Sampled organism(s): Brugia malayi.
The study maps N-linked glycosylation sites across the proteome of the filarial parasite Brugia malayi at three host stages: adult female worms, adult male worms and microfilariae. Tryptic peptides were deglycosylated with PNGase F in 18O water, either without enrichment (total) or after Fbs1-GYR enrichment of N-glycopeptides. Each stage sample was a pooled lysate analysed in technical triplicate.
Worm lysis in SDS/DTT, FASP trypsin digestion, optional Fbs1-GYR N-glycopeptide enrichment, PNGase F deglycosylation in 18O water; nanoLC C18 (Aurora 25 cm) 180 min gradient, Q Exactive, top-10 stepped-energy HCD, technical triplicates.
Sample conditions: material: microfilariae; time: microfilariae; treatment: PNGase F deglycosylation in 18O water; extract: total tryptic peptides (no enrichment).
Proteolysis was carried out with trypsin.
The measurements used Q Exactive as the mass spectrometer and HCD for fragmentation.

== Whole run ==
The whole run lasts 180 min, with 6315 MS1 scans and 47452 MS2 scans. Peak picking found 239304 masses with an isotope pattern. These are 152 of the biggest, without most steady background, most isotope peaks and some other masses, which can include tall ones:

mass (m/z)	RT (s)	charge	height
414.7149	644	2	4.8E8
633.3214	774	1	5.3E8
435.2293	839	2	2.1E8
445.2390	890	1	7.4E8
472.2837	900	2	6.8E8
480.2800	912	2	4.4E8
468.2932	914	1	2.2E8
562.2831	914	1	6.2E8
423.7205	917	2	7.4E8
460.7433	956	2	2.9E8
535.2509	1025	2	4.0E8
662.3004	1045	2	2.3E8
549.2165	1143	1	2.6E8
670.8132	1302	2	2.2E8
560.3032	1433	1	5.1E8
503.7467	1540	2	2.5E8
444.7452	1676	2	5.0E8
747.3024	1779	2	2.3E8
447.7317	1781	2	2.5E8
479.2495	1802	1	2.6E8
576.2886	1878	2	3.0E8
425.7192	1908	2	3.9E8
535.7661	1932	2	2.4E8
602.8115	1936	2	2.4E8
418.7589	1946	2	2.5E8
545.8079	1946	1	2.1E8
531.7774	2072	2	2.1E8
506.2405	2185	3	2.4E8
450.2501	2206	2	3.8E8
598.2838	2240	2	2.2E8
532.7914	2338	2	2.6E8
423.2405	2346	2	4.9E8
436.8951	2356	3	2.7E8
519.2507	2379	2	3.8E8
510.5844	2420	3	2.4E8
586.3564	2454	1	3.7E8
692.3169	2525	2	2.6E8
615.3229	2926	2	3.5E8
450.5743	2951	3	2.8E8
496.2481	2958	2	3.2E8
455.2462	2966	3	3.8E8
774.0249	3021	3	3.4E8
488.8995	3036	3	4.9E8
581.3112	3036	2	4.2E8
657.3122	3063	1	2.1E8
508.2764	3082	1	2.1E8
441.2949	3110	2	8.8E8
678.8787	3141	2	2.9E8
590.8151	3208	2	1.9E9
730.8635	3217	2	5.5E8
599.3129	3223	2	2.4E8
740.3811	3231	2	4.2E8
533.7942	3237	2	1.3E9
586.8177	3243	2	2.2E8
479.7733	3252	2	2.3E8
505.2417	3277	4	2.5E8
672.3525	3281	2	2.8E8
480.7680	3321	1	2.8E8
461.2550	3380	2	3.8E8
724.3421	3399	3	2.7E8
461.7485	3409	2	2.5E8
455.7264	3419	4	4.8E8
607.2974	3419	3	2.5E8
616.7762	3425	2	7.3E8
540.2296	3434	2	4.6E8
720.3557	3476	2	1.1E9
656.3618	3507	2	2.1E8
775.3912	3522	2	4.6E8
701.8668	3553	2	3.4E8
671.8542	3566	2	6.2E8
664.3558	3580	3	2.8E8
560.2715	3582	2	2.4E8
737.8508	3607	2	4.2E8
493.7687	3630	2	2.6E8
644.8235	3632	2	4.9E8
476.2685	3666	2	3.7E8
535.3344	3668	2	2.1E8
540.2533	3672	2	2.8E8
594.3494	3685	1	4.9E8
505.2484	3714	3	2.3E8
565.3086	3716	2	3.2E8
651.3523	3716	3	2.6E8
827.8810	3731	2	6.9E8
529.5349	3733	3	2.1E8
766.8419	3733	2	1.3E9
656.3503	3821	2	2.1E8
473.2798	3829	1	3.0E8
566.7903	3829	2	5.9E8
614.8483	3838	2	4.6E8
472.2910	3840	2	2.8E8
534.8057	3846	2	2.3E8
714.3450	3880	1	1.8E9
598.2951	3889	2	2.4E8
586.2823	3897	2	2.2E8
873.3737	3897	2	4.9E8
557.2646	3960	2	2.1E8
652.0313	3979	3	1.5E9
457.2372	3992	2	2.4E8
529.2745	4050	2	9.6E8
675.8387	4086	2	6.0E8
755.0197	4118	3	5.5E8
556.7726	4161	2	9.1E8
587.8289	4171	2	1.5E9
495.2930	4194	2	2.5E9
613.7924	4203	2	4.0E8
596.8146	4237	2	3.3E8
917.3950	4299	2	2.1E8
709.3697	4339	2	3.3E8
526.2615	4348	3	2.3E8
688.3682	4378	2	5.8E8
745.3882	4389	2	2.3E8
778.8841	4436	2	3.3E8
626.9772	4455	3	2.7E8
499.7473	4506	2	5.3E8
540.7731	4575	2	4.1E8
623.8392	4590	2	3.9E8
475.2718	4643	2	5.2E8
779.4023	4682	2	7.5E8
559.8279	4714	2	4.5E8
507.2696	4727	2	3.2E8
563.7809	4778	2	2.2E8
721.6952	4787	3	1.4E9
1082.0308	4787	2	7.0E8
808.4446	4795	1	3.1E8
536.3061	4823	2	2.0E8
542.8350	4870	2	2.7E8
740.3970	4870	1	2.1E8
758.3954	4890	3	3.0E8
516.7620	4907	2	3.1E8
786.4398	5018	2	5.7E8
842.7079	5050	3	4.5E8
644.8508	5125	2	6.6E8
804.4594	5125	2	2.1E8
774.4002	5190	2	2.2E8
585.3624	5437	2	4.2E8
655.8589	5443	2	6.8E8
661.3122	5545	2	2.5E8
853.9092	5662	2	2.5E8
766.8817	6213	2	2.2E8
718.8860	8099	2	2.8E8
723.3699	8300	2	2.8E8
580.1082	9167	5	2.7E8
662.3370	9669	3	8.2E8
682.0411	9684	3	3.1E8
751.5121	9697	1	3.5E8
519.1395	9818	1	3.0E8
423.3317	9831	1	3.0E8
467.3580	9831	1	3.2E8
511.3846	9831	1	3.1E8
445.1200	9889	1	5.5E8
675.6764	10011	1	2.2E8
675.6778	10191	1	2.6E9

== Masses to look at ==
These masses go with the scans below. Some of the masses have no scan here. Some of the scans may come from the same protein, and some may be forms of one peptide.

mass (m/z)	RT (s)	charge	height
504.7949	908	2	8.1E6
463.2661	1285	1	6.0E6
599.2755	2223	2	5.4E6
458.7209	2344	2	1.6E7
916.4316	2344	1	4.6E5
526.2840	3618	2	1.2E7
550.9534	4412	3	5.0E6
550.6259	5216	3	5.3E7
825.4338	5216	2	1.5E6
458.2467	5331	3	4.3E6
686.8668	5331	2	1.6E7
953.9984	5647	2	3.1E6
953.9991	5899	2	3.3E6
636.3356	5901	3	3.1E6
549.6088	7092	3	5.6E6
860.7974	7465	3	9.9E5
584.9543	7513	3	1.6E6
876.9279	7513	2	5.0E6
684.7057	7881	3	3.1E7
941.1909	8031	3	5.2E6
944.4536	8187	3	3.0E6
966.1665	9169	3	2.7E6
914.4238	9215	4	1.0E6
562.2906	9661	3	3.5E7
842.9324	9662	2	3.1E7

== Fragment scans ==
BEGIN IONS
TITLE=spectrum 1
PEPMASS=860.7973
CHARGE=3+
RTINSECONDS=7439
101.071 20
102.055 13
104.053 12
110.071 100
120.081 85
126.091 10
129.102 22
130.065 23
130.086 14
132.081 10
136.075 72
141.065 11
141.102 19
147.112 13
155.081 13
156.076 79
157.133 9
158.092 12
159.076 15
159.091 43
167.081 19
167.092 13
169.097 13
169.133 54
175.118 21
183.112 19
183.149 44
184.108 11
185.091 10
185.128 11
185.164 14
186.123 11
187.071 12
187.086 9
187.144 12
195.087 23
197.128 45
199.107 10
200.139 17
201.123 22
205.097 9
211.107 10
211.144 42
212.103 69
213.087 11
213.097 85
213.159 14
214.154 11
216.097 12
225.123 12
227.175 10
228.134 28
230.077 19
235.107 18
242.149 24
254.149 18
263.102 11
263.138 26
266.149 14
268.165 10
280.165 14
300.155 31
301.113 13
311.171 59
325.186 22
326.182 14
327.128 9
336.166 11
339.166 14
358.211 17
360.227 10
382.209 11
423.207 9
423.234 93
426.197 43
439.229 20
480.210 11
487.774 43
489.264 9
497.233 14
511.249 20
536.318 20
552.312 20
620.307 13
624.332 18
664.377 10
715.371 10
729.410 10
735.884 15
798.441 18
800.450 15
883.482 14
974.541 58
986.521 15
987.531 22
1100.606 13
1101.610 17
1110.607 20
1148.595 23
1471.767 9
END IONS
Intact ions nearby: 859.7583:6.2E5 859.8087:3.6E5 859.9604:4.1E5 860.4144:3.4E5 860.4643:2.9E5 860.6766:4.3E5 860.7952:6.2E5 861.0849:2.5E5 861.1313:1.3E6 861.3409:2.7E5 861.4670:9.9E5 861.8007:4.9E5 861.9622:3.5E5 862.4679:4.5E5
Fragment assignments:
156.08: y1 +H
213.10: y2 +G
326.18: y3 +I
423.23: y4 +P
536.32: y5 +L
664.38: y6 +Q
974.54: y9 +PNV
487.77: y9++
735.88: y14++
187.07: b2 +AD
300.16: b3 +I
883.48: b9
1110.61: b11 +NL
195.09: y2-H2O
511.25: b6-H2O
624.33: b7-H2O
159.08: a2
242.15: int IAG
268.17: int PIG
301.11: int NDA
311.17: int PVN
325.19: int NLP
382.21: int APNV
426.20: int PVND
439.23: int PNVQ
497.23: int PVNDA
552.31: int PNVQL
101.07: immonium Q
110.07: immonium H
Ranking:
* ADIAGTLQINLPVNDAPNVQLPIGH (confidence 0.90)
Protein: Transketolase (bma-tkt-1, A0A0K0IYT1)

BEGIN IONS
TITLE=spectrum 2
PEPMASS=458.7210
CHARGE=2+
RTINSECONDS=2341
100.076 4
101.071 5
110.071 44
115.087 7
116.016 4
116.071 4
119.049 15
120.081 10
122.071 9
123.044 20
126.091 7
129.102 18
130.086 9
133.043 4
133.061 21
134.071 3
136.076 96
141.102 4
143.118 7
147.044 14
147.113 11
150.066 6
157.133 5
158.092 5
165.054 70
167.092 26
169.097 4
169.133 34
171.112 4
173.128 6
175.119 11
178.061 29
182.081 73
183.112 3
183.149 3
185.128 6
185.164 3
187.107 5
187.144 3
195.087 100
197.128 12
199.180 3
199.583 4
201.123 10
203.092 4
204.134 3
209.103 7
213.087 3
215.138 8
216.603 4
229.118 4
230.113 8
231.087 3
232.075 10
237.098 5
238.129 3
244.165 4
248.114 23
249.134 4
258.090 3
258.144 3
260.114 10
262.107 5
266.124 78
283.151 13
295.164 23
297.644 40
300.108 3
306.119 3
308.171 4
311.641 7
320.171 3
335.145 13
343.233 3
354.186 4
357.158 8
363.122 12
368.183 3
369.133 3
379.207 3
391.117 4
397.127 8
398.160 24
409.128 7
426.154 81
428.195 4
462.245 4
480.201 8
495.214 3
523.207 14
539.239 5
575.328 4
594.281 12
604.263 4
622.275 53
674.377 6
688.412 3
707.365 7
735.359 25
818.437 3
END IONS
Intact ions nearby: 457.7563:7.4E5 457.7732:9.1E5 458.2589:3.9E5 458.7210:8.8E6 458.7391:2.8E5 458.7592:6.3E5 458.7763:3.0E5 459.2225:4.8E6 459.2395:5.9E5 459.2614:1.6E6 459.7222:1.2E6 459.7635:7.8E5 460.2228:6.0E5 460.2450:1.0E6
Fragment assignments:
182.08: y1 +Y
295.16: y2 +L
195.09: b2 +GH
266.12: b3 +A
426.15: b4 +C[Carbamidomethyl]
523.21: b5 +P
262.11: b5++
622.28: b6 +V
311.64: b6++
735.36: b7 +L
368.18: b7++
248.11: b3-H2O
604.26: b6-H2O
167.09: a2
238.13: a3
398.16: a4
495.21: a5
594.28: a6
707.37: a7
169.13: int PV-CO
197.13: int PV
209.10: int HA
232.08: int AC[Carbamidomethyl]
258.09: int C[Carbamidomethyl]P
357.16: int C[Carbamidomethyl]PV
369.13: int HAC[Carbamidomethyl]
428.20: int AC[Carbamidomethyl]PV
110.07: immonium H
133.04: immonium C(cam)
136.08: immonium Y
Ranking:
* GHAC[Carbamidomethyl]PVLY (confidence 0.98)
Protein: Transketolase (bma-tkt-1, A0A0K0IYT1)

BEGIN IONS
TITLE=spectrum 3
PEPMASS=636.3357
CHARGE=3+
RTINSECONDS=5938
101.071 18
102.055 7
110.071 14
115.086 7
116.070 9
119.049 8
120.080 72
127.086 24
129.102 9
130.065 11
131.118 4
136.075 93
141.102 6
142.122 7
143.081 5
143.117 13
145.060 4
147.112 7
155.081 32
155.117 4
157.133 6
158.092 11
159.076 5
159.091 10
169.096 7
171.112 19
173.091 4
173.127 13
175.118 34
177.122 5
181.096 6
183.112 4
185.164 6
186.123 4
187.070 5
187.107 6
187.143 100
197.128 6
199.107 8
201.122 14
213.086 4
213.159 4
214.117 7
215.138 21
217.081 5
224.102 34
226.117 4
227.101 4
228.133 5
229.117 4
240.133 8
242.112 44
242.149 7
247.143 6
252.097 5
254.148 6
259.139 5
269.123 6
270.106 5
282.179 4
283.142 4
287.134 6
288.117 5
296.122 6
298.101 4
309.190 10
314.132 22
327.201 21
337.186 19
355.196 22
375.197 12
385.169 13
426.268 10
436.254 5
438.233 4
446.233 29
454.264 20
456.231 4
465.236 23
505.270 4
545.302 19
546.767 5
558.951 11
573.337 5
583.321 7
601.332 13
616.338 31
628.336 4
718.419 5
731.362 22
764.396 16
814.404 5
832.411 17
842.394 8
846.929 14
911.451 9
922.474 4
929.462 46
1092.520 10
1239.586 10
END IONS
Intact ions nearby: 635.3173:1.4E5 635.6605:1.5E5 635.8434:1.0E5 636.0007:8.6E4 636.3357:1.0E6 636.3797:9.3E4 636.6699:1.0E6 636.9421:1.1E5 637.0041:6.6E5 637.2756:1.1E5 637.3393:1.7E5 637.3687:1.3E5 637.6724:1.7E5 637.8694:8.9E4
Fragment assignments:
175.12: y1 +R
375.20: y3 +AE
446.23: y4 +A
545.30: y5 +V
616.34: y6 +A
731.36: y7 +D
832.41: y8 +T
929.46: y9 +P
465.24: y9++
1092.52: y10 +Y
546.77: y10++
1239.59: y11 +F
846.93: y16++
215.14: b2 +TI
158.09: y1-NH3
287.13: y2-NH3
814.40: y8-H2O
911.45: y9-H2O
456.23: y9-H2O++
197.13: b2-H2O
438.23: b5-H2O
187.14: a2
115.09: int AA-CO
127.09: int PG-CO
143.08: int AA
143.12: int AV-CO
145.06: int GS
155.08: int PG
159.08: int DA-CO
171.11: int AV
173.13: int SI-CO
181.10: int PT-H2O
183.11: int SI-H2O
185.16: int IV-CO
187.07: int DA
199.11: int PT
201.12: int SI
213.16: int IV
217.08: int TD
224.10: int PGS-H2O
242.11: int PGS
242.15: int AVA
247.14: int VF
270.11: int TDA-H2O
288.12: int TDA
296.12: int PTD-H2O
314.13: int PTD
355.20: int IPGS
385.17: int PTDA
454.26: int PGSIV
601.33: int PGSIVF
102.06: immonium E
120.08: immonium F
136.08: immonium Y
Ranking:
* TIPGSIVFYPTDAVAAER (confidence 0.99)
Protein: Transketolase (bma-tkt-1, A0A0K0IYT1)

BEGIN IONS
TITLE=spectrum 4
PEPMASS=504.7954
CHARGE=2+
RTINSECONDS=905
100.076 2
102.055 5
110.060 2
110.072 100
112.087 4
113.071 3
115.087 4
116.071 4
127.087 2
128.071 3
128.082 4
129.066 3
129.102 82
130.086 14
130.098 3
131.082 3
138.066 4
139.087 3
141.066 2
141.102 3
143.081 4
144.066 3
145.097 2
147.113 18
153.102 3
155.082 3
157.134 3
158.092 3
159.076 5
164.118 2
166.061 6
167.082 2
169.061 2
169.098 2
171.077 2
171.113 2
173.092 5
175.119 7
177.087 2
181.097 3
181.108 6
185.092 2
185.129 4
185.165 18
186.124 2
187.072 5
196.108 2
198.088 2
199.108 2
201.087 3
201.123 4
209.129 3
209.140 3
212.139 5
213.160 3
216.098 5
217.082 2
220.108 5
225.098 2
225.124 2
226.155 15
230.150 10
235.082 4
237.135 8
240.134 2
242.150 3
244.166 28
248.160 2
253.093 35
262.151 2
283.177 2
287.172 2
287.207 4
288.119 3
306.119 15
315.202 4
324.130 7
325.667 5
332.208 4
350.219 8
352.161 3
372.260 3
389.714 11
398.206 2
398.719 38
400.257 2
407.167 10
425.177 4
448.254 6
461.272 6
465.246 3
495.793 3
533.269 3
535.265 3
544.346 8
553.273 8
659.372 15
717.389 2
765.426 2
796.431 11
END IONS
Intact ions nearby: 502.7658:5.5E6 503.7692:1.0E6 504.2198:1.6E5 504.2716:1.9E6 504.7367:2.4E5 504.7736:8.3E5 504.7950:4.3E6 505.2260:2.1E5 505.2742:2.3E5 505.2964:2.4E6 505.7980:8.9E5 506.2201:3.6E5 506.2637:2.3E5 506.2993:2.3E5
Fragment assignments:
147.11: y1 +K
244.17: y2 +P
372.26: y3 +K
544.35: y5 +AT
659.37: y6 +D
796.43: y7 +H
398.72: y7++
448.25: y8++ +V
213.16: b2 +IV
350.22: b3 +H
465.25: b4 +D
765.43: b7 +ATK
129.10: y1-H2O
130.09: y1-NH3
226.16: y2-H2O
389.71: y7-H2O++
332.21: b3-H2O
185.17: a2
495.79: parent-H2O++
145.10: int AT-CO
155.08: int AT-H2O
159.08: int DA-CO
173.09: int AT
187.07: int DA
209.14: int VH-CO
212.14: int TK-H2O
225.10: int HD-CO
230.15: int TK
237.14: int VH
253.09: int HD
288.12: int DAT
324.13: int HDA
352.16: int VHD
425.18: int HDAT
110.07: immonium H
Ranking:
* IVHDATKPK (confidence 0.99)
Protein: Transketolase (bma-tkt-1, A0A0K0IYT1)

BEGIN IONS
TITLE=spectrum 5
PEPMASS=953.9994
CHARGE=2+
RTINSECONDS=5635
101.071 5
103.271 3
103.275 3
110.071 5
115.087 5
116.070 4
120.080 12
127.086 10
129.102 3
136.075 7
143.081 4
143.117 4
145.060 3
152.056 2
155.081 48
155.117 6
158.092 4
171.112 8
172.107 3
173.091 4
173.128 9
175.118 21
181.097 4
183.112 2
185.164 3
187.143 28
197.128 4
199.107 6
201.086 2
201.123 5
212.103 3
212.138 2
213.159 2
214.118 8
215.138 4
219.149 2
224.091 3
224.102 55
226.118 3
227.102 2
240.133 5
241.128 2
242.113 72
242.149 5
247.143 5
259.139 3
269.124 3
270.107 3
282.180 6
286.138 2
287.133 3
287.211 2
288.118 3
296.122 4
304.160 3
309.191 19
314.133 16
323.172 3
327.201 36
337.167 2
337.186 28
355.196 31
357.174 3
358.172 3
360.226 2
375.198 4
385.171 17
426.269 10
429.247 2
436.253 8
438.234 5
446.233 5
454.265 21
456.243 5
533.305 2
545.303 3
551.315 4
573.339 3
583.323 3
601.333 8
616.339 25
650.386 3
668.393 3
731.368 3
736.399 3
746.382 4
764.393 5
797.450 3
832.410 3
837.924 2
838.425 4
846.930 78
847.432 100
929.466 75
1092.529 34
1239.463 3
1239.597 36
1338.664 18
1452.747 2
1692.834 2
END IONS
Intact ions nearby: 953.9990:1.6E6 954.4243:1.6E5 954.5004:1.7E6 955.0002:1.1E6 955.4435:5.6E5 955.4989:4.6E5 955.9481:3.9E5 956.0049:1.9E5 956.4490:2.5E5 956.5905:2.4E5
The same neutral mass as scan 3, at another charge, but 5 min earlier. Recurring here: scan 3's y5, y6, y7, y8, y9, y10, y11 and y16++.
Fragment assignments:
175.12: y1 +R
304.16: y2 +E
375.20: y3 +A
446.23: y4 +A
545.30: y5 +V
616.34: y6 +A
731.37: y7 +D
832.41: y8 +T
929.47: y9 +P
1092.53: y10 +Y
1239.60: y11 +F
1338.66: y12 +V
846.93: y16++
215.14: b2 +TI
456.24: b5 +PGS
668.39: b7 +IV
158.09: y1-NH3
287.13: y2-NH3
358.17: y3-NH3
837.92: y16-H2O++
197.13: b2-H2O
438.23: b5-H2O
551.32: b6-H2O
650.39: b7-H2O
797.45: b8-H2O
187.14: a2
224.10: int PGS-H2O
242.11: int PGS
242.15: int AVA
270.11: int TDA-H2O
286.14: int DAV
288.12: int TDA
296.12: int PTD-H2O
314.13: int PTD
355.20: int IPGS
357.17: int DAVA
360.23: int IVF
385.17: int PTDA
454.27: int PGSIV
601.33: int PGSIVF
120.08: immonium F
136.08: immonium Y
838.43: y16-H2O++ isotope
847.43: y16++ isotope
Ranking:
* TIPGSIVFYPTDAVAAER (confidence 0.99)
Protein: Transketolase (bma-tkt-1, A0A0K0IYT1)

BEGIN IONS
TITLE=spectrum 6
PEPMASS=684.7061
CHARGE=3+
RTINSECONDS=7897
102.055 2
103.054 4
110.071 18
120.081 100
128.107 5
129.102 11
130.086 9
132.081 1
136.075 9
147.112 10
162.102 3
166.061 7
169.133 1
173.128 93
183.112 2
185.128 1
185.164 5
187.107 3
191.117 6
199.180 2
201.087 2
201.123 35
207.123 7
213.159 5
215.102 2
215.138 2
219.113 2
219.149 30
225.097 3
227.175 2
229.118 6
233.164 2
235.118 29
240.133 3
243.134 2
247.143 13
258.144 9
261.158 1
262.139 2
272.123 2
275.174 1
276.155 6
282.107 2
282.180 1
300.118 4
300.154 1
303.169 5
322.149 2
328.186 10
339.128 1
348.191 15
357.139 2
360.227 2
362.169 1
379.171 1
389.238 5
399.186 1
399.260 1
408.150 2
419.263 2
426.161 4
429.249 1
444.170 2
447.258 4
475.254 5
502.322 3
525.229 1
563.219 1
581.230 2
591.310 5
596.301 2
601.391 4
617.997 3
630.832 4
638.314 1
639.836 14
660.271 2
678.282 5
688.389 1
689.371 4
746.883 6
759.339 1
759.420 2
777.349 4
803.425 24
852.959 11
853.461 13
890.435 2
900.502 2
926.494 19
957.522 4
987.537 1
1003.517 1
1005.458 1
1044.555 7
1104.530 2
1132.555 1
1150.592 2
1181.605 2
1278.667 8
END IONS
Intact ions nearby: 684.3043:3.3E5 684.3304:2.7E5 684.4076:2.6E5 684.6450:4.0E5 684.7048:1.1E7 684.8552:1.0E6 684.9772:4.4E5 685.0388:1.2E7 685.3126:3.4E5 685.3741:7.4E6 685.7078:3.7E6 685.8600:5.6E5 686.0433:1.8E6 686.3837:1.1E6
Fragment assignments:
147.11: y1 +K
276.16: y2 +E
389.24: y3 +L
502.32: y4 +L
601.39: y5 +V
900.50: y8 +PSD
957.52: y9 +G
1044.56: y10 +S
1181.61: y11 +H
591.31: y11++
1278.67: y12 +P
639.84: y12++
689.37: y13++ +V
746.88: y14++ +D
803.43: y15++ +L
852.96: y16++ +V
926.49: y17++ +F
618.00: y17+++
201.12: b2 +SL
348.19: b3 +F
447.26: b4 +V
129.10: y1-H2O
130.09: y1-NH3
258.14: y2-H2O
630.83: y12-H2O++
183.11: b2-H2O
429.25: b4-H2O
173.13: a2
419.26: a4
185.16: int VL-CO
187.11: int DV-CO
199.18: int LL-CO
207.12: int PH-CO
213.16: int VL
215.10: int DV
215.14: int LE-CO
219.15: int FV-CO
225.10: int HS
227.18: int LL
229.12: int LD
233.16: int LF-CO
235.12: int PH
243.13: int LE
247.14: int FV
261.16: int LF
282.11: int PSD-H2O
300.12: int PSD
322.15: int PHS
328.19: int VLD
357.14: int GPSD
360.23: int LFV
379.17: int PHSG
399.19: int PSDV
475.25: int FVLD
102.06: immonium E
110.07: immonium H
120.08: immonium F
853.46: y16++ isotope
Ranking:
* SLFVLDVPHSGPSDVLLEK (confidence 0.99)
Protein: Transketolase (bma-tkt-1, A0A0K0IYT1)

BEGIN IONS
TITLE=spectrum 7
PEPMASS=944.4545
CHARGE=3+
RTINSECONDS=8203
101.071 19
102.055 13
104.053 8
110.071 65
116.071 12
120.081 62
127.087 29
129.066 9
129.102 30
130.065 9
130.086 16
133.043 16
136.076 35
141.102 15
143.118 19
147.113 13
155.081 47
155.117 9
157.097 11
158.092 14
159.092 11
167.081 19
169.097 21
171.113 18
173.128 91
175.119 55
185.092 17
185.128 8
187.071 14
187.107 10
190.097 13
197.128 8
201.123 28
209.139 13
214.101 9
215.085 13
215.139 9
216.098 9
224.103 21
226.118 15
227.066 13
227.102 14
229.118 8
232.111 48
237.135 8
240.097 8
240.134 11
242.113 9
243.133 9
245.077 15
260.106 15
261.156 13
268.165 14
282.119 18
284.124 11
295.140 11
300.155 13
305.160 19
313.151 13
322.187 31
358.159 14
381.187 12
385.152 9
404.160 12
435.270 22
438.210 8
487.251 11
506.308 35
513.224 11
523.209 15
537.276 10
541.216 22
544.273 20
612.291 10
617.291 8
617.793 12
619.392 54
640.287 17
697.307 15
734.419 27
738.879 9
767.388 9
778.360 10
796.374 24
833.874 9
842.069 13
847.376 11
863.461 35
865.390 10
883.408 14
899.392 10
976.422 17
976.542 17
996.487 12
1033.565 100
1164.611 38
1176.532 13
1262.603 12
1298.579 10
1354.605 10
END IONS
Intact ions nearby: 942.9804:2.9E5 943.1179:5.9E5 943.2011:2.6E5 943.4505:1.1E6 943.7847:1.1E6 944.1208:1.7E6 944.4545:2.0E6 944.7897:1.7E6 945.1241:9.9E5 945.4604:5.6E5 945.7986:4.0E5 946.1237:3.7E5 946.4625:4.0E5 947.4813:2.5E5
Fragment assignments:
175.12: y1 +R
322.19: y2 +F
435.27: y3 +L
506.31: y4 +A
619.39: y5 +I
734.42: y6 +D
863.46: y7 +E
976.54: y8 +L
1033.57: y9 +G
1164.61: y10 +M
738.88: y13++ +PSQ
767.39: y14++ +G
260.11: b2 +C[Carbamidomethyl]V
404.16: b4 +GS
541.22: b5 +H
640.29: b6 +V
697.31: b7 +G
796.37: b8 +V
883.41: b9 +S
996.49: b10 +I
1354.61: b14
833.87: b17++ +PSQ
899.39: b18++ +M
158.09: y1-NH3
305.16: y2-NH3
523.21: b5-H2O
778.36: b8-H2O
865.39: b9-H2O
133.04: a1
232.11: a2
513.22: a5
612.29: a6
127.09: int GP-CO
129.10: int VG-CO
143.12: int IG-CO
155.08: int GP
157.10: int VG
167.08: int PS-H2O
169.10: int VS-H2O
171.11: int IG
173.13: int SI-CO
185.09: int PS
185.13: int IA
187.07: int GE
187.11: int VS
201.12: int SI
209.14: int HV-CO
215.14: int LE-CO
216.10: int SQ
224.10: int GPS-H2O
227.07: int ED-H2O
229.12: int DI
237.14: int HV
242.11: int GPS
243.13: int LE
245.08: int ED
282.12: int GSH
295.14: int PSQ-H2O
300.16: int IGE
313.15: int PSQ
358.16: int LED
381.19: int VGSH
101.07: immonium Q
102.06: immonium E
104.05: immonium M
110.07: immonium H
120.08: immonium F
Ranking:
* C[Carbamidomethyl]VGSHVGVSIGEDGPSQMGLEDIALFR with an M+1 precursor (confidence 0.99)
Protein: Transketolase (bma-tkt-1, A0A0K0IYT1)

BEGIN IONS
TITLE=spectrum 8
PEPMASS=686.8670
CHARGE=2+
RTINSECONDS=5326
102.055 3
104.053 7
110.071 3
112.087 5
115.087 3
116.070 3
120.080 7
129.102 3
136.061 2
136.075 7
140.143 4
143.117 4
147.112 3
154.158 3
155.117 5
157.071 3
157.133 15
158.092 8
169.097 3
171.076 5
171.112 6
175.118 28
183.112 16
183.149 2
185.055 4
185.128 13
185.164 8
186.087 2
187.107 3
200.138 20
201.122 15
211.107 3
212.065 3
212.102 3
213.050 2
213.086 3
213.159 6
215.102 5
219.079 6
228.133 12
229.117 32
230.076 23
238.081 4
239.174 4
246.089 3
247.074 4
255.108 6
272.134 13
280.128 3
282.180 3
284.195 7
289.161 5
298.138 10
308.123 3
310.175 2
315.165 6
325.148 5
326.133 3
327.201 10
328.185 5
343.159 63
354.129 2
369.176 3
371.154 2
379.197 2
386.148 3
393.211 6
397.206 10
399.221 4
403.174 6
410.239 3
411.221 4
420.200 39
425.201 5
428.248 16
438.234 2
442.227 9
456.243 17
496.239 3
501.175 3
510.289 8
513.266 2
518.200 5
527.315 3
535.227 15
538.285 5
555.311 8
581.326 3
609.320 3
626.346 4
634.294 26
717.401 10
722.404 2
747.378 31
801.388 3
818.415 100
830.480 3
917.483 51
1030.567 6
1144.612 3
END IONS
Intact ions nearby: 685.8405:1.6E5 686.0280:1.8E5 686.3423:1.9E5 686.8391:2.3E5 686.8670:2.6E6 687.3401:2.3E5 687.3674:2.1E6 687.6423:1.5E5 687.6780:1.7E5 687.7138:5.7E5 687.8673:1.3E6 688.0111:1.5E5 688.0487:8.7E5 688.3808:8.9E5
Fragment assignments:
175.12: y1 +R
289.16: y2 +N
420.20: y3 +M
535.23: y4 +D
634.29: y5 +V
747.38: y6 +I
818.42: y7 +A
917.48: y8 +V
1030.57: y9 +L
1144.61: y10 +N
229.12: b2 +LD
343.16: b3 +N
456.24: b4 +L
555.31: b5 +V
626.35: b6 +A
158.09: y1-NH3
272.13: y2-NH3
403.17: y3-NH3
518.20: y4-NH3
801.39: y7-NH3
211.11: b2-H2O
325.15: b3-H2O
326.13: b3-NH3
438.23: b4-H2O
538.29: b5-NH3
609.32: b6-NH3
722.40: b7-NH3
201.12: a2
315.17: a3
428.25: a4
527.32: a5
143.12: int VA-CO
157.13: int AI-CO
171.11: int VA
185.13: int AI
185.16: int LV-CO
187.11: int VD-CO
200.14: int NL-CO
213.16: int LV
215.10: int VD
219.08: int DM-CO
228.13: int NL
230.08: int DN
246.09: int MN
247.07: int DM
284.20: int LVA
327.20: int NLV
328.19: int IVD
399.22: int AIVD
442.23: int DNLV
104.05: immonium M
112.09: immonium R-NH3
Ranking:
* LDNLVAIVDMNR (confidence 0.99)
Protein: Transketolase (bma-tkt-1, A0A0K0IYT1)

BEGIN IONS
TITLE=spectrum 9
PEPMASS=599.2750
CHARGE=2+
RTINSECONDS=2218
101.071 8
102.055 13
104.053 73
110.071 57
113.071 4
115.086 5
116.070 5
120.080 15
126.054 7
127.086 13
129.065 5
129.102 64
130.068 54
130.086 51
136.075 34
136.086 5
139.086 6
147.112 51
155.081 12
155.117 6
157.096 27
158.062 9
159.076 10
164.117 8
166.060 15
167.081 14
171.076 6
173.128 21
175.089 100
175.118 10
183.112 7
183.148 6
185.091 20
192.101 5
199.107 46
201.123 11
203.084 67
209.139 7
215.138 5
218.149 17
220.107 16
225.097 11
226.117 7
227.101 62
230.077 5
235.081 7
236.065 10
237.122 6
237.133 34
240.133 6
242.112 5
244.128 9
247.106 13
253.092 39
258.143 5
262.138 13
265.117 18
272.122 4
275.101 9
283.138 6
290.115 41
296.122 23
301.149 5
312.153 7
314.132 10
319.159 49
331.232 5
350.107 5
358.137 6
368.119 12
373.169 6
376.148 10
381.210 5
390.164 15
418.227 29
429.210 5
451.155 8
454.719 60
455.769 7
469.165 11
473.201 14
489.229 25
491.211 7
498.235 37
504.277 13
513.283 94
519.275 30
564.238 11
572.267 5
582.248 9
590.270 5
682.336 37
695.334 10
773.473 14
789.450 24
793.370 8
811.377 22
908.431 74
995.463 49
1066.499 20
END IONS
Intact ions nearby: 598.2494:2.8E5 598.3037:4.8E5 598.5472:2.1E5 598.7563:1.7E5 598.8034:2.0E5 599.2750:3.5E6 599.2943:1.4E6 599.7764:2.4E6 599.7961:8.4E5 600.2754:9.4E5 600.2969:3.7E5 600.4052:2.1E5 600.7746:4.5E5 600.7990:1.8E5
Fragment assignments:
147.11: y1 +K
262.14: y2 +D
319.16: y3 +G
418.23: y4 +V
519.28: y5 +T
682.34: y6 +Y
811.38: y7 +E
908.43: y8 +P
454.72: y8++
995.46: y9 +S
498.24: y9++
1066.50: y10 +A
203.08: b2 +MA
290.12: b3 +S
129.10: y1-H2O
130.09: y1-NH3
244.13: y2-H2O
301.15: y3-H2O
793.37: y7-H2O
489.23: y9-H2O++
175.09: a2
590.27: parent-H2O++
157.10: int VG
159.08: int AS
167.08: int SP-H2O
173.13: int TV-CO
183.11: int TV-H2O
185.09: int SP
199.11: int PE-CO
201.12: int TV
227.10: int PE
237.12: int YT-CO
240.13: int TVG-H2O
247.11: int YT-H2O
258.14: int TVG
265.12: int YT
272.12: int VGD
296.12: int SPE-H2O
314.13: int SPE
373.17: int TVGD
390.16: int PEY
491.21: int PEYT
102.06: immonium E
104.05: immonium M
136.08: immonium Y
Ranking:
* MASPEYTVGDK (confidence 0.99)
Protein: Transketolase (bma-tkt-1, A0A0K0IYT1)

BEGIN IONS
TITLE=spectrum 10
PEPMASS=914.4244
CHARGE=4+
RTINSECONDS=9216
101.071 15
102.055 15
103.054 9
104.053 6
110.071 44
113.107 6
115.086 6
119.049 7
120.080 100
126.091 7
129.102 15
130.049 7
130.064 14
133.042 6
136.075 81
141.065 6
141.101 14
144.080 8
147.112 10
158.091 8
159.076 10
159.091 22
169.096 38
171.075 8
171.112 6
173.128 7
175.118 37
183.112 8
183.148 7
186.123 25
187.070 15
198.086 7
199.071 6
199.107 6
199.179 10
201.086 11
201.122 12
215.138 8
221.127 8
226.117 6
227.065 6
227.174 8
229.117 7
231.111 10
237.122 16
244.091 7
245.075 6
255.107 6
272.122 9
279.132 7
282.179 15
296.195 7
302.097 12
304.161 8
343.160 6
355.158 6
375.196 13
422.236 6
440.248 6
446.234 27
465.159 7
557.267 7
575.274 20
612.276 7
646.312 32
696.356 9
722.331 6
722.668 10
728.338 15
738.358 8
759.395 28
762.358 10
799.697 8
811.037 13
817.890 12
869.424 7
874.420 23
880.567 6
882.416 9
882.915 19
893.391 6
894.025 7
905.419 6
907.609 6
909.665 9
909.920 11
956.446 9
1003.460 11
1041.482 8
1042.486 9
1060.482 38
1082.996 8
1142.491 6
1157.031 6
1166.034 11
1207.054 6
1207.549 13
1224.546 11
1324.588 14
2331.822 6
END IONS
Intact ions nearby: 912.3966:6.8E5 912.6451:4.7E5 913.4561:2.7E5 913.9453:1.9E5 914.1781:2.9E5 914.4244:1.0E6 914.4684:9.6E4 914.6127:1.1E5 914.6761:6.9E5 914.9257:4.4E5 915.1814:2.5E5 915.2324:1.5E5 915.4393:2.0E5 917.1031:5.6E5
Fragment assignments: none made
Ranking: not identified

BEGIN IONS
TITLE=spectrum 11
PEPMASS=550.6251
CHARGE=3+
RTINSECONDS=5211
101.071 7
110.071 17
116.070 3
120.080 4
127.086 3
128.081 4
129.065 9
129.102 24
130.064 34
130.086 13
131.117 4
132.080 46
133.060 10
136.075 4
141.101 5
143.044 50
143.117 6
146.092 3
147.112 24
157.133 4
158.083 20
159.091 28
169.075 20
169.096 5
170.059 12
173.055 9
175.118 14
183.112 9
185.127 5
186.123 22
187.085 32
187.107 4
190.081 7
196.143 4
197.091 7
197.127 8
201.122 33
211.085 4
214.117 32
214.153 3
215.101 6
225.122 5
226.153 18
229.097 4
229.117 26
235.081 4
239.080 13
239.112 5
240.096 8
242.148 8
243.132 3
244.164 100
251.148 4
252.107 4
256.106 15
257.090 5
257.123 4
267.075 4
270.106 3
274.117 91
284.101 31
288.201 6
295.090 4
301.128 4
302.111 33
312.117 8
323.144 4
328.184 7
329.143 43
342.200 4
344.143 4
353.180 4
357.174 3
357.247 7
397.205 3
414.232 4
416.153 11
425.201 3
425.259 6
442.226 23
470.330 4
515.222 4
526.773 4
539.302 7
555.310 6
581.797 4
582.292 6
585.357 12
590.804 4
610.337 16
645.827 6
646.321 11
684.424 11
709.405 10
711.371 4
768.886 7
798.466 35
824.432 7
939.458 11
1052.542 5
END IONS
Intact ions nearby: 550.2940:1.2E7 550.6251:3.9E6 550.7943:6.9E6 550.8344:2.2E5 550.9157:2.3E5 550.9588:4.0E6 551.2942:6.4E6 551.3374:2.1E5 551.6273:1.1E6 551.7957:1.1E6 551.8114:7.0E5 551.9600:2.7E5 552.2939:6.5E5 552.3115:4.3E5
Fragment assignments:
175.12: y1 +R
288.20: y2 +L
425.26: y3 +H
539.30: y4 +N
610.34: y5 +A
709.41: y6 +V
824.43: y7 +D
939.46: y8 +D
1052.54: y9 +L
526.77: y9++
590.80: y10++ +Q
711.37: y12++ +IQ
768.89: y13++ +D
229.12: b2 +ID
342.20: b3 +I
581.80: y10-H2O++
582.29: y10-NH3++
645.83: y11-H2O++
646.32: y11-NH3++
201.12: a2
101.07: immonium Q
110.07: immonium H
Ranking:
* IDIQQLDDVANHLR (confidence 0.99)
Protein: Transketolase (bma-tkt-1, A0A0K0IYT1)

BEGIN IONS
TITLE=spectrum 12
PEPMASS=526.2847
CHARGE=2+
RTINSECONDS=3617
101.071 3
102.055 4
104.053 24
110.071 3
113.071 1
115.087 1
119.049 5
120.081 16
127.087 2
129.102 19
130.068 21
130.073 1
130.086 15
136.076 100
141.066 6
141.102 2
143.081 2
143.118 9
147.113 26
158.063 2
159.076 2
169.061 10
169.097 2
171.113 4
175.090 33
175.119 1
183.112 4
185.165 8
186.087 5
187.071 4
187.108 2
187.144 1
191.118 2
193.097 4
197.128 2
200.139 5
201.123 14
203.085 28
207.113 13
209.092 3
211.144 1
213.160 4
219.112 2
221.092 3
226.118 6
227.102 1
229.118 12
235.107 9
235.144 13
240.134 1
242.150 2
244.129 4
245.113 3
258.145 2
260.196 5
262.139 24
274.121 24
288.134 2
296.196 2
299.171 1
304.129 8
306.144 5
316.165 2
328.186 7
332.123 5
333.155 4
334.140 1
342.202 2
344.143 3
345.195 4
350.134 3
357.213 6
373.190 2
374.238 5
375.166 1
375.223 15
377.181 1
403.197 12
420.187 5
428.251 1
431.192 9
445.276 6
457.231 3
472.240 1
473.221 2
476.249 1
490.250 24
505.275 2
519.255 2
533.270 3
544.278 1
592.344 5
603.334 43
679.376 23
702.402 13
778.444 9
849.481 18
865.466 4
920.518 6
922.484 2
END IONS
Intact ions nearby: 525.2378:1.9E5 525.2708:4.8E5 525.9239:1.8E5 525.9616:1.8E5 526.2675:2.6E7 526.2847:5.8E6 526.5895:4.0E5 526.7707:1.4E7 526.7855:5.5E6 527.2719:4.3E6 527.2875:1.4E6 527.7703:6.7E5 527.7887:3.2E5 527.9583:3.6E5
Fragment assignments:
147.11: y1 +K
260.20: y2 +I
374.24: y3 +N
445.28: y4 +A
592.34: y5 +F
679.38: y6 +S
778.44: y7 +V
849.48: y8 +A
920.52: y9 +A
203.09: b2 +MA
274.12: b3 +A
373.19: b4 +V
129.10: y1-H2O
130.09: y1-NH3
357.21: y3-NH3
428.25: y4-NH3
175.09: a2
345.20: a4
240.13: int AVS-H2O
242.15: int AAV
258.15: int AVS
288.13: int SFA-H2O
299.17: int ANI
306.14: int SFA
333.16: int FAN
420.19: int SFAN
104.05: immonium M
120.08: immonium F
Ranking:
* MAAVSFANIK (confidence 0.99)
Protein: Transketolase (bma-tkt-1, A0A0K0IYT1)
Looks chimeric with: EGYVLDLDK, charge 2, m/z 526.27; its peaks: b2 187.07, y2 262.14, b3 350.13, y3 375.22, y4 490.25, y5 603.33, y6 702.40, y7 865.47, y8 922.48

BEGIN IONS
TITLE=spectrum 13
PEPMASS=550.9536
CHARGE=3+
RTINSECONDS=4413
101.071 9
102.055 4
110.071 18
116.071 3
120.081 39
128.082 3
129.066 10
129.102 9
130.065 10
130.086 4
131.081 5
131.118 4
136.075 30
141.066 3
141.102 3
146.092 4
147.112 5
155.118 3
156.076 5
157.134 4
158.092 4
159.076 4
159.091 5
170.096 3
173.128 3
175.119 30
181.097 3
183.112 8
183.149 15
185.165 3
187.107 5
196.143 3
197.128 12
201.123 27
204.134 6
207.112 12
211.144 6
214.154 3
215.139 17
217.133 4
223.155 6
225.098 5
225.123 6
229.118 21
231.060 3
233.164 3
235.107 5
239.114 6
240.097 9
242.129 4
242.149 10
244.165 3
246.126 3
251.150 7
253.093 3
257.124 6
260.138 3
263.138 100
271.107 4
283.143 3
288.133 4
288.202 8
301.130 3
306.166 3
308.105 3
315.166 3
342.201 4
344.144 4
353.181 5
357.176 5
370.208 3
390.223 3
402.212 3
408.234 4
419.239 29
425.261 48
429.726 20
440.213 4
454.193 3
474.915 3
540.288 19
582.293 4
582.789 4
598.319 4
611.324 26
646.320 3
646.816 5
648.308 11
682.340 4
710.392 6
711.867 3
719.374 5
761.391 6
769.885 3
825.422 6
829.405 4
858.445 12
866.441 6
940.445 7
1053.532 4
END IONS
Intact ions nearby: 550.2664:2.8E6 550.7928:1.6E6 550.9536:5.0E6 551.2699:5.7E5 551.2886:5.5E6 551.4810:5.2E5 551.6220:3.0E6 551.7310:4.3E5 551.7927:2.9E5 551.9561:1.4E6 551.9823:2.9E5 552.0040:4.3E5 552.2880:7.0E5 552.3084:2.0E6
Relative to scan 11, this peptide measures about 0.99 Da heavier. The peaks in common include that scan's b2, b3, y1, y2 and y3. Shifted by that mass: that scan's y4 to 540.29, y5 to 611.32, y6 to 710.39, y7 to 825.42, y8 to 940.45.
Fragment assignments:
175.12: y1 +R
288.20: y2 +L
425.26: y3 +H
540.29: y4 +N[Deamidated]
611.32: y5 +A
306.17: y5++
710.39: y6 +V
825.42: y7 +D
940.45: y8 +D
1053.53: y9 +L
711.87: y12++ +IQQ
474.92: y12+++
229.12: b2 +ID
342.20: b3 +I
598.32: b5 +QQ
158.09: y1-NH3
408.23: y3-NH3
582.29: y10-H2O++
582.79: y10-NH3++
646.32: y11-H2O++
646.82: y11-NH3++
201.12: a2
344.14: int LDD
357.18: int DIQ
370.21: int IQQ
101.07: immonium Q
110.07: immonium H
Ranking:
* IDIQQLDDVAN[Deamidated]HLR (confidence 0.99)
Protein: Transketolase (bma-tkt-1, A0A0K0IYT1)

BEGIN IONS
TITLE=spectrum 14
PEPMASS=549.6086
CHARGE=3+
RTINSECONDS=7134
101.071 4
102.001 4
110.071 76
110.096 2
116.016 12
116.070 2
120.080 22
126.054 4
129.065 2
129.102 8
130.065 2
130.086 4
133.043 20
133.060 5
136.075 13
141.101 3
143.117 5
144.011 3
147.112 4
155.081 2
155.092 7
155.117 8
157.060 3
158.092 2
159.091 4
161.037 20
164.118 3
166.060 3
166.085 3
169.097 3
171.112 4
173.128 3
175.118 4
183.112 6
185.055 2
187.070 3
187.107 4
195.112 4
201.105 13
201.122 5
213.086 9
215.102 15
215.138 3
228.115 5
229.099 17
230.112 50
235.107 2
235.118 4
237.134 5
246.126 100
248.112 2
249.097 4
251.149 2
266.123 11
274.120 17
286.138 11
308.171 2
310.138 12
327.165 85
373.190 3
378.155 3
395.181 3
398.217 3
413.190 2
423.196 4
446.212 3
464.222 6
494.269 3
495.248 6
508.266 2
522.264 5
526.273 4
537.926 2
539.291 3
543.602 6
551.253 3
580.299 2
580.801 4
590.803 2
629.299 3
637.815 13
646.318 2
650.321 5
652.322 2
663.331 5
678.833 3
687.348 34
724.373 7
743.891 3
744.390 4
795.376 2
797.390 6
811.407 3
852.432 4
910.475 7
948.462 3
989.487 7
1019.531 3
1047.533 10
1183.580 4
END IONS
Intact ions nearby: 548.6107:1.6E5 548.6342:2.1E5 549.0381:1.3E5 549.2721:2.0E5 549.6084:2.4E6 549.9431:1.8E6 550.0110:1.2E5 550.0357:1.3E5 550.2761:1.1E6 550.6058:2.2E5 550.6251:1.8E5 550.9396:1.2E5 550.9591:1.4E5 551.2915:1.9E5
Fragment assignments:
133.06: y1 +N
230.11: y2 +P
327.17: y3 +P
464.22: y4 +H
724.37: y6 +FI
852.43: y7 +Q
989.49: y8 +H
495.25: y8++
580.30: y10++ +AV
637.82: y11++ +D
687.35: y12++ +V
743.89: y13++ +I
274.12: b2 +C[Carbamidomethyl]I
373.19: b3 +V
795.38: b7
1183.58: b10 +QFI
213.09: y2-NH3
310.14: y3-NH3
446.21: y4-H2O
629.30: y11-NH3++
678.83: y12-NH3++
133.04: a1
246.13: a2
543.60: parent-H2O+++
143.12: int AV-CO
171.11: int AV
187.07: int DA
187.11: int VD-CO
195.11: int PP
215.10: int VD
235.12: int HP
237.13: int VH
251.15: int IH
266.12: int HQ
286.14: int VDA
308.17: int AVH
398.22: int FIH
413.19: int HQF
423.20: int DAVH
526.27: int HQFI
101.07: immonium Q
110.07: immonium H
120.08: immonium F
744.39: y13++ isotope
Ranking:
* C[Carbamidomethyl]IVDAVHQFIHPPN (confidence 0.99)
Protein: Transketolase (bma-tkt-1, A0A0K0IYT1)

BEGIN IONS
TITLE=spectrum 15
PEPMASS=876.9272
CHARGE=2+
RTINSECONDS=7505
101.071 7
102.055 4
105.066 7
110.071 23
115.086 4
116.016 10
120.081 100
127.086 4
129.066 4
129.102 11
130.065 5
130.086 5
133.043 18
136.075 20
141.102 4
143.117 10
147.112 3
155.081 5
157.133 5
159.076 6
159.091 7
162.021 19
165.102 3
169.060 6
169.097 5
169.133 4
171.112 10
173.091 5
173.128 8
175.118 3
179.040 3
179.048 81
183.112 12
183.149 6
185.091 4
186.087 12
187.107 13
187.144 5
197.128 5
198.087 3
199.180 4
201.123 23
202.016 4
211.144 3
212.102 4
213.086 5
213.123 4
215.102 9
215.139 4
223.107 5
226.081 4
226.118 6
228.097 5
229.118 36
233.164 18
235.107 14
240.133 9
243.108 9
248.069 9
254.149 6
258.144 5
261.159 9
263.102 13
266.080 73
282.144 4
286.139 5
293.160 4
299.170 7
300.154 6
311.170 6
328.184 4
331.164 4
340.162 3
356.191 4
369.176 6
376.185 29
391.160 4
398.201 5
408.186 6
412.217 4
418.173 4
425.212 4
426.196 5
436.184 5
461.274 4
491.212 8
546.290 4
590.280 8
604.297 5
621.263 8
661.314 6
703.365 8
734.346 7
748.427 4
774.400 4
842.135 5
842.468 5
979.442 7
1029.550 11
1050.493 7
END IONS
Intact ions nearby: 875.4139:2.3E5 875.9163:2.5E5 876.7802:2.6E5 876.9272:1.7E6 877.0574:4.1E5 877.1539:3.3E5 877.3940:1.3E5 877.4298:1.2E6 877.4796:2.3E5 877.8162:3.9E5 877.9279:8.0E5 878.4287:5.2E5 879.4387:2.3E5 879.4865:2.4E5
Fragment assignments:
179.05: y1 +C[Carbamidomethyl]
266.08: y2 +S
436.18: y4 +GL
621.26: y6 +GQ
734.35: y7 +L
979.44: y10 +TGS
1050.49: y11 +A
229.12: b2 +LD
376.19: b3 +F
604.30: b5 +ID
703.37: b6 +V
774.40: b7 +A
248.07: y2-H2O
418.17: y4-H2O
201.12: a2
143.12: int VA-CO
155.08: int AT-H2O
159.08: int TG
171.11: int VA
173.09: int AT
186.09: int GQ
187.11: int DV-CO
215.10: int DV
233.16: int FI-CO
235.11: int DF-CO
240.13: int GSL-H2O
243.11: int GQG
258.14: int GSL
261.16: int FI
263.10: int DF
286.14: int DVA
299.17: int LGQ
328.18: int IDV
356.19: int LGQG
491.21: int DFID
101.07: immonium Q
120.08: immonium F
133.04: immonium C(cam)
Ranking:
* LDFIDVATGSLGQGLSC[Carbamidomethyl] (confidence 0.99)
Protein: Transketolase (bma-tkt-1, A0A0K0IYT1)

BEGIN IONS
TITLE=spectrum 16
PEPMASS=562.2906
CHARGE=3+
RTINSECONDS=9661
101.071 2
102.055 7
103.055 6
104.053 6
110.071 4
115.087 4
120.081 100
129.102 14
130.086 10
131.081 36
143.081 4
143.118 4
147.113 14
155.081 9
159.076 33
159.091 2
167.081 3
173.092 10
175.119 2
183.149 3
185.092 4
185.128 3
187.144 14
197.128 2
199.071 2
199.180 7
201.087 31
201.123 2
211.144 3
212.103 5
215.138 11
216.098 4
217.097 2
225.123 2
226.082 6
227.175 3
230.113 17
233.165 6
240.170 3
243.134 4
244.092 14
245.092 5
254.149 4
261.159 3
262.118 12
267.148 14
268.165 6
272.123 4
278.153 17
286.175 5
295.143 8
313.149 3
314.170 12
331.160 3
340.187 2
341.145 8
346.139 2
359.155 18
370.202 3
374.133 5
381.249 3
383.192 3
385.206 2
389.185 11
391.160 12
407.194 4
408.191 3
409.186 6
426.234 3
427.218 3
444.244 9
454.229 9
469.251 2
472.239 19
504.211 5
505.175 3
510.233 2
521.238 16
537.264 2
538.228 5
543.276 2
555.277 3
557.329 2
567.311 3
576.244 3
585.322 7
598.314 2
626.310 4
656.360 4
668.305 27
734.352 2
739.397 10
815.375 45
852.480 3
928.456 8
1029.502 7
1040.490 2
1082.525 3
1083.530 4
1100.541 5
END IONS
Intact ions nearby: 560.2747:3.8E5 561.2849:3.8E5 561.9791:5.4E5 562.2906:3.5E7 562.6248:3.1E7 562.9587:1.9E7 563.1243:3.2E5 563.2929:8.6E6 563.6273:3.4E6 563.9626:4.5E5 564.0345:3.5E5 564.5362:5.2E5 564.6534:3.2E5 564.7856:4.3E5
Fragment assignments:
147.11: y1 +K
278.15: y2 +M
407.19: y3 +E
521.24: y4 +N
668.31: y5 +F
815.38: y6 +F
408.19: y6++
928.46: y7 +L
1029.50: y8 +T
1100.54: y9 +A
159.08: b2 +SA
230.11: b3 +A
359.16: b4 +E
472.24: b5 +I
585.32: b6 +I
656.36: b7 +A
129.10: y1-H2O
130.09: y1-NH3
389.19: y3-H2O
504.21: y4-NH3
1082.53: y9-H2O
598.31: y10-H2O++
212.10: b3-H2O
341.15: b4-H2O
454.23: b5-H2O
567.31: b6-H2O
739.40: b8-H2O
852.48: b9-H2O
131.08: a2
331.16: a4
444.24: a5
557.33: a6
115.09: int AA-CO
143.08: int AA
155.08: int AT-H2O
173.09: int AT
185.13: int IA
187.14: int TL-CO
197.13: int TL-H2O
199.18: int II-CO
201.09: int AE
215.14: int TL
216.10: int NE-CO
225.12: int EI-H2O
226.08: int NE-H2O
227.18: int II
233.17: int LF-CO
243.13: int EI
244.09: int NE
261.16: int LF
262.12: int FN
267.15: int FF-CO
268.17: int IAT-H2O
272.12: int AAE
286.18: int IAT
295.14: int FF
314.17: int AEI
385.21: int AAEI
391.16: int FNE
409.19: int FFN
538.23: int FFNE
102.06: immonium E
104.05: immonium M
120.08: immonium F
1083.53: y9-H2O isotope
Ranking:
* SAAEIIATLFFNEMK (confidence 0.99)
Protein: Transketolase (bma-tkt-1, A0A0K0IYT1)

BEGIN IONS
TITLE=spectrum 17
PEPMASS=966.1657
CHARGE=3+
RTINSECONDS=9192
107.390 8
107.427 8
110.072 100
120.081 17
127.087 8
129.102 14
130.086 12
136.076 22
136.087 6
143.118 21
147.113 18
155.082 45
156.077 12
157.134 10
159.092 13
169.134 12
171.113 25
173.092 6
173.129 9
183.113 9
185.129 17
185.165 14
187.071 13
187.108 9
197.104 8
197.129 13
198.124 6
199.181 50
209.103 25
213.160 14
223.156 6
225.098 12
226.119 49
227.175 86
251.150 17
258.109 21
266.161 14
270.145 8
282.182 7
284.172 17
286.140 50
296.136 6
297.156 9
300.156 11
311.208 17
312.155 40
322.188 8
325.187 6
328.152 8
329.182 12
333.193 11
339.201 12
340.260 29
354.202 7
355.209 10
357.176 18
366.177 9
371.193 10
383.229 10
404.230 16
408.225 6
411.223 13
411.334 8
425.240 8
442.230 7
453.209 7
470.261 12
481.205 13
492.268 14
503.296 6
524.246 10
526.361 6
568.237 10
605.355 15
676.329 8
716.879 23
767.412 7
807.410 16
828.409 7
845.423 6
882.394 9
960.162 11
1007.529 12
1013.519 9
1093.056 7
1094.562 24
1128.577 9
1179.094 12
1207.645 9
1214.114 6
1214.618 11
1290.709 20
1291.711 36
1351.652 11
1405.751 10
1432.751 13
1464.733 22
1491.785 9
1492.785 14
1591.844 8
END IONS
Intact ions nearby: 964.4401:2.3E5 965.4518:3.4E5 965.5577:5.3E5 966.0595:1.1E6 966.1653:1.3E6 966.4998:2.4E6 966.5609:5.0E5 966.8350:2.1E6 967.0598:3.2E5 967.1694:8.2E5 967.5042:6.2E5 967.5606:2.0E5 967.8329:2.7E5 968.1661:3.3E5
Fragment assignments: none made
Ranking: none found

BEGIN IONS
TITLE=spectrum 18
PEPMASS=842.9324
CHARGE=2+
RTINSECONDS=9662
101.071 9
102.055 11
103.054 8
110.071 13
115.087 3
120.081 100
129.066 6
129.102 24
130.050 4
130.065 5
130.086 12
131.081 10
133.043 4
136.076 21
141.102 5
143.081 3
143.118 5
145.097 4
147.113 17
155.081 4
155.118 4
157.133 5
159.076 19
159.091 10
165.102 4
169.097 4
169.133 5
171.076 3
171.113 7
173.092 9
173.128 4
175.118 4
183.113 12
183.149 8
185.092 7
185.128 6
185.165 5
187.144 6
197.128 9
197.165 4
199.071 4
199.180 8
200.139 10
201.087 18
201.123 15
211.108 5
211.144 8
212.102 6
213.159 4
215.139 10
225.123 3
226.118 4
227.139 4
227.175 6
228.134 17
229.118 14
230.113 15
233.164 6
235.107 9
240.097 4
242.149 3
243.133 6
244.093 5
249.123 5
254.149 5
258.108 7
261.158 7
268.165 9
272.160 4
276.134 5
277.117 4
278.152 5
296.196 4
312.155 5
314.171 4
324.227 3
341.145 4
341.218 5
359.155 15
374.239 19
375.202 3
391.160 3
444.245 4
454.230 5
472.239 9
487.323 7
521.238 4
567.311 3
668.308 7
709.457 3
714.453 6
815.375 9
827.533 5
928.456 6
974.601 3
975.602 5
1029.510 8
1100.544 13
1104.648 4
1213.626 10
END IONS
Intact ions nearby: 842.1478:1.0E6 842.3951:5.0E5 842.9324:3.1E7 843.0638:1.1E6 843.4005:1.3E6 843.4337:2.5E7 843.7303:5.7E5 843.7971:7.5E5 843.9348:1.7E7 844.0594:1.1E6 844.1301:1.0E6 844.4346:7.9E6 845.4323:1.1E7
Same neutral mass as scan 16, in a different charge state and at about the same time. Shared peaks include scan 16's y1, y2, y4, y5, y6, y7, y8 and y9.
Fragment assignments:
147.11: y1 +K
278.15: y2 +M
521.24: y4 +NE
668.31: y5 +F
815.38: y6 +F
928.46: y7 +L
1029.51: y8 +T
1100.54: y9 +A
1213.63: y10 +I
159.08: b2 +SA
230.11: b3 +A
359.16: b4 +E
472.24: b5 +I
129.10: y1-H2O
130.09: y1-NH3
212.10: b3-H2O
341.15: b4-H2O
454.23: b5-H2O
567.31: b6-H2O
131.08: a2
444.25: a5
314.17: int AEI
391.16: int FNE
102.06: immonium E
120.08: immonium F
Ranking:
* SAAEIIATLFFNEMK (confidence 0.99)
Protein: Transketolase (bma-tkt-1, A0A0K0IYT1)

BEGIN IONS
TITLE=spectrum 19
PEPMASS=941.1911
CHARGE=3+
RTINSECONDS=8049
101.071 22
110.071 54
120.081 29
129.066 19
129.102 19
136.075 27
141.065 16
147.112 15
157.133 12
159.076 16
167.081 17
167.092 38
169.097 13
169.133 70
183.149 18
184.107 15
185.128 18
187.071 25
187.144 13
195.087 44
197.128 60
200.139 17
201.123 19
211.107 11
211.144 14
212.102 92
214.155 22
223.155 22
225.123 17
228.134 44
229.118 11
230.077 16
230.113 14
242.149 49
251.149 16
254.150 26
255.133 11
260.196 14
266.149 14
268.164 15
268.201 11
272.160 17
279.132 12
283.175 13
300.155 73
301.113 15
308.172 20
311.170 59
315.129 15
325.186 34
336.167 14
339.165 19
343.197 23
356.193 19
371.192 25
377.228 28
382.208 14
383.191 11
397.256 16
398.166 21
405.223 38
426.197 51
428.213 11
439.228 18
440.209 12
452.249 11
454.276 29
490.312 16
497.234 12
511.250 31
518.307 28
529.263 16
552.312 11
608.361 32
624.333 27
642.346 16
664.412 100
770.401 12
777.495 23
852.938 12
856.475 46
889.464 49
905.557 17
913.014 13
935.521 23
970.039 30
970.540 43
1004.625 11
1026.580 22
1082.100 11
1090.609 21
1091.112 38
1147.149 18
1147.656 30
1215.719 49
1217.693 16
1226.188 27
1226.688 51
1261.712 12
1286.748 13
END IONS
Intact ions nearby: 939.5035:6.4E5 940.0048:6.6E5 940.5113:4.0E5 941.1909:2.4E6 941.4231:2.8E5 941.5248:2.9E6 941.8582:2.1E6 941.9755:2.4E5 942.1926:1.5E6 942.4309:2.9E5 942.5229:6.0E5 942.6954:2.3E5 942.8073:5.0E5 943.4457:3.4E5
Against scan 1, the neutral mass is about 241.18 Da heavier. The peaks in common include that scan's b2 and b3. Shifted by that mass: that scan's y1 to 397.26 (y3 here), y2 to 454.28 (y4 here), y4 to 664.41 (y6 here), y5 to 777.50 (y7 here), y6 to 905.56 (y8 here).
Fragment assignments:
147.11: y1 +K
260.20: y2 +I
397.26: y3 +H
454.28: y4 +G
664.41: y6 +PI
777.50: y7 +L
905.56: y8 +Q
1004.63: y9 +V
1215.72: y11 +PN
608.36: y11++
1286.75: y12 +A
856.48: y16++
913.01: y17++ +L
970.04: y18++ +N
1026.58: y19++ +I
1090.61: y20++ +Q
1147.15: y21++ +L
1226.19: y23++ +GT
1261.71: y24++ +A
187.07: b2 +AD
300.16: b3 +I
371.19: b4 +A
428.21: b5 +G
529.26: b6 +T
642.35: b7 +L
770.40: b8 +Q
129.10: y1-H2O
1082.10: y20-NH3++
511.25: b6-H2O
624.33: b7-H2O
159.08: a2
272.16: a3
343.20: a4
935.52: parent-NH3+++
212.10: int AGT-H2O
230.11: int AGT
242.15: int IAG
268.16: int PIG
301.11: int NDA
308.17: int IGH
311.17: int PVN
325.19: int NLP
356.19: int QIN
382.21: int APNV
398.17: int NDAP
405.22: int PIGH
426.20: int PVND
439.23: int PNVQ
497.23: int PVNDA
518.31: int PIGHI
552.31: int PNVQL
101.07: immonium Q
110.07: immonium H
970.54: y18++ isotope
1091.11: y20++ isotope
1147.66: y21++ isotope
1226.69: y23++ isotope
Ranking:
* ADIAGTLQINLPVNDAPNVQLPIGHIK (confidence 0.99)
Protein: Transketolase (bma-tkt-1, A0A0K0IYT1)

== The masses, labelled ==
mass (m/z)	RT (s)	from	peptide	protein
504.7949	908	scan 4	IVHDATKPK	bma-tkt-1
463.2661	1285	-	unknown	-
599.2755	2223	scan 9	MASPEYTVGDK	bma-tkt-1
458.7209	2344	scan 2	GHAC[Carbamidomethyl]PVLY	bma-tkt-1
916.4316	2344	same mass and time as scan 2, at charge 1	GHAC[Carbamidomethyl]PVLY	bma-tkt-1
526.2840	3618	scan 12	MAAVSFANIK	bma-tkt-1
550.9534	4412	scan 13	IDIQQLDDVAN[Deamidated]HLR	bma-tkt-1
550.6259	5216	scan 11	IDIQQLDDVANHLR	bma-tkt-1
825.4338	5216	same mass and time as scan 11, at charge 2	IDIQQLDDVANHLR	bma-tkt-1
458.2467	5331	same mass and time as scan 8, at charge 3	LDNLVAIVDMNR	bma-tkt-1
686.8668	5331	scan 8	LDNLVAIVDMNR	bma-tkt-1
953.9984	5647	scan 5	TIPGSIVFYPTDAVAAER	bma-tkt-1
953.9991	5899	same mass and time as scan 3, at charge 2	TIPGSIVFYPTDAVAAER	bma-tkt-1
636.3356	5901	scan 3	TIPGSIVFYPTDAVAAER	bma-tkt-1
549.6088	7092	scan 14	C[Carbamidomethyl]IVDAVHQFIHPPN	bma-tkt-1
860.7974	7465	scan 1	ADIAGTLQINLPVNDAPNVQLPIGH	bma-tkt-1
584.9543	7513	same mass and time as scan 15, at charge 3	LDFIDVATGSLGQGLSC[Carbamidomethyl]	bma-tkt-1
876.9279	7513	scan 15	LDFIDVATGSLGQGLSC[Carbamidomethyl]	bma-tkt-1
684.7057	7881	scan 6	SLFVLDVPHSGPSDVLLEK	bma-tkt-1
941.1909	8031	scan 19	ADIAGTLQINLPVNDAPNVQLPIGHIK	bma-tkt-1
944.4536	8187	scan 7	C[Carbamidomethyl]VGSHVGVSIGEDGPSQMGLEDIALFR with an M+1 precursor	bma-tkt-1
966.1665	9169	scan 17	unknown	-
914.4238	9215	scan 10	unknown	-
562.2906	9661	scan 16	SAAEIIATLFFNEMK	bma-tkt-1
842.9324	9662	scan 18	SAAEIIATLFFNEMK	bma-tkt-1

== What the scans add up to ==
- Scans 1, 2, 3, 4, 5, 6, 7, 8, 9, 11, 12, 13, 14, 15, 16, 18 and 19: 14 peptides of Transketolase (bma-tkt-1, A0A0K0IYT1). These scans cover residues 4-17, 37-51, 70-77, 109-125, 169-180, 275-312, 400-454, 492-500, 584-602 and 609-622 of its 622 residues.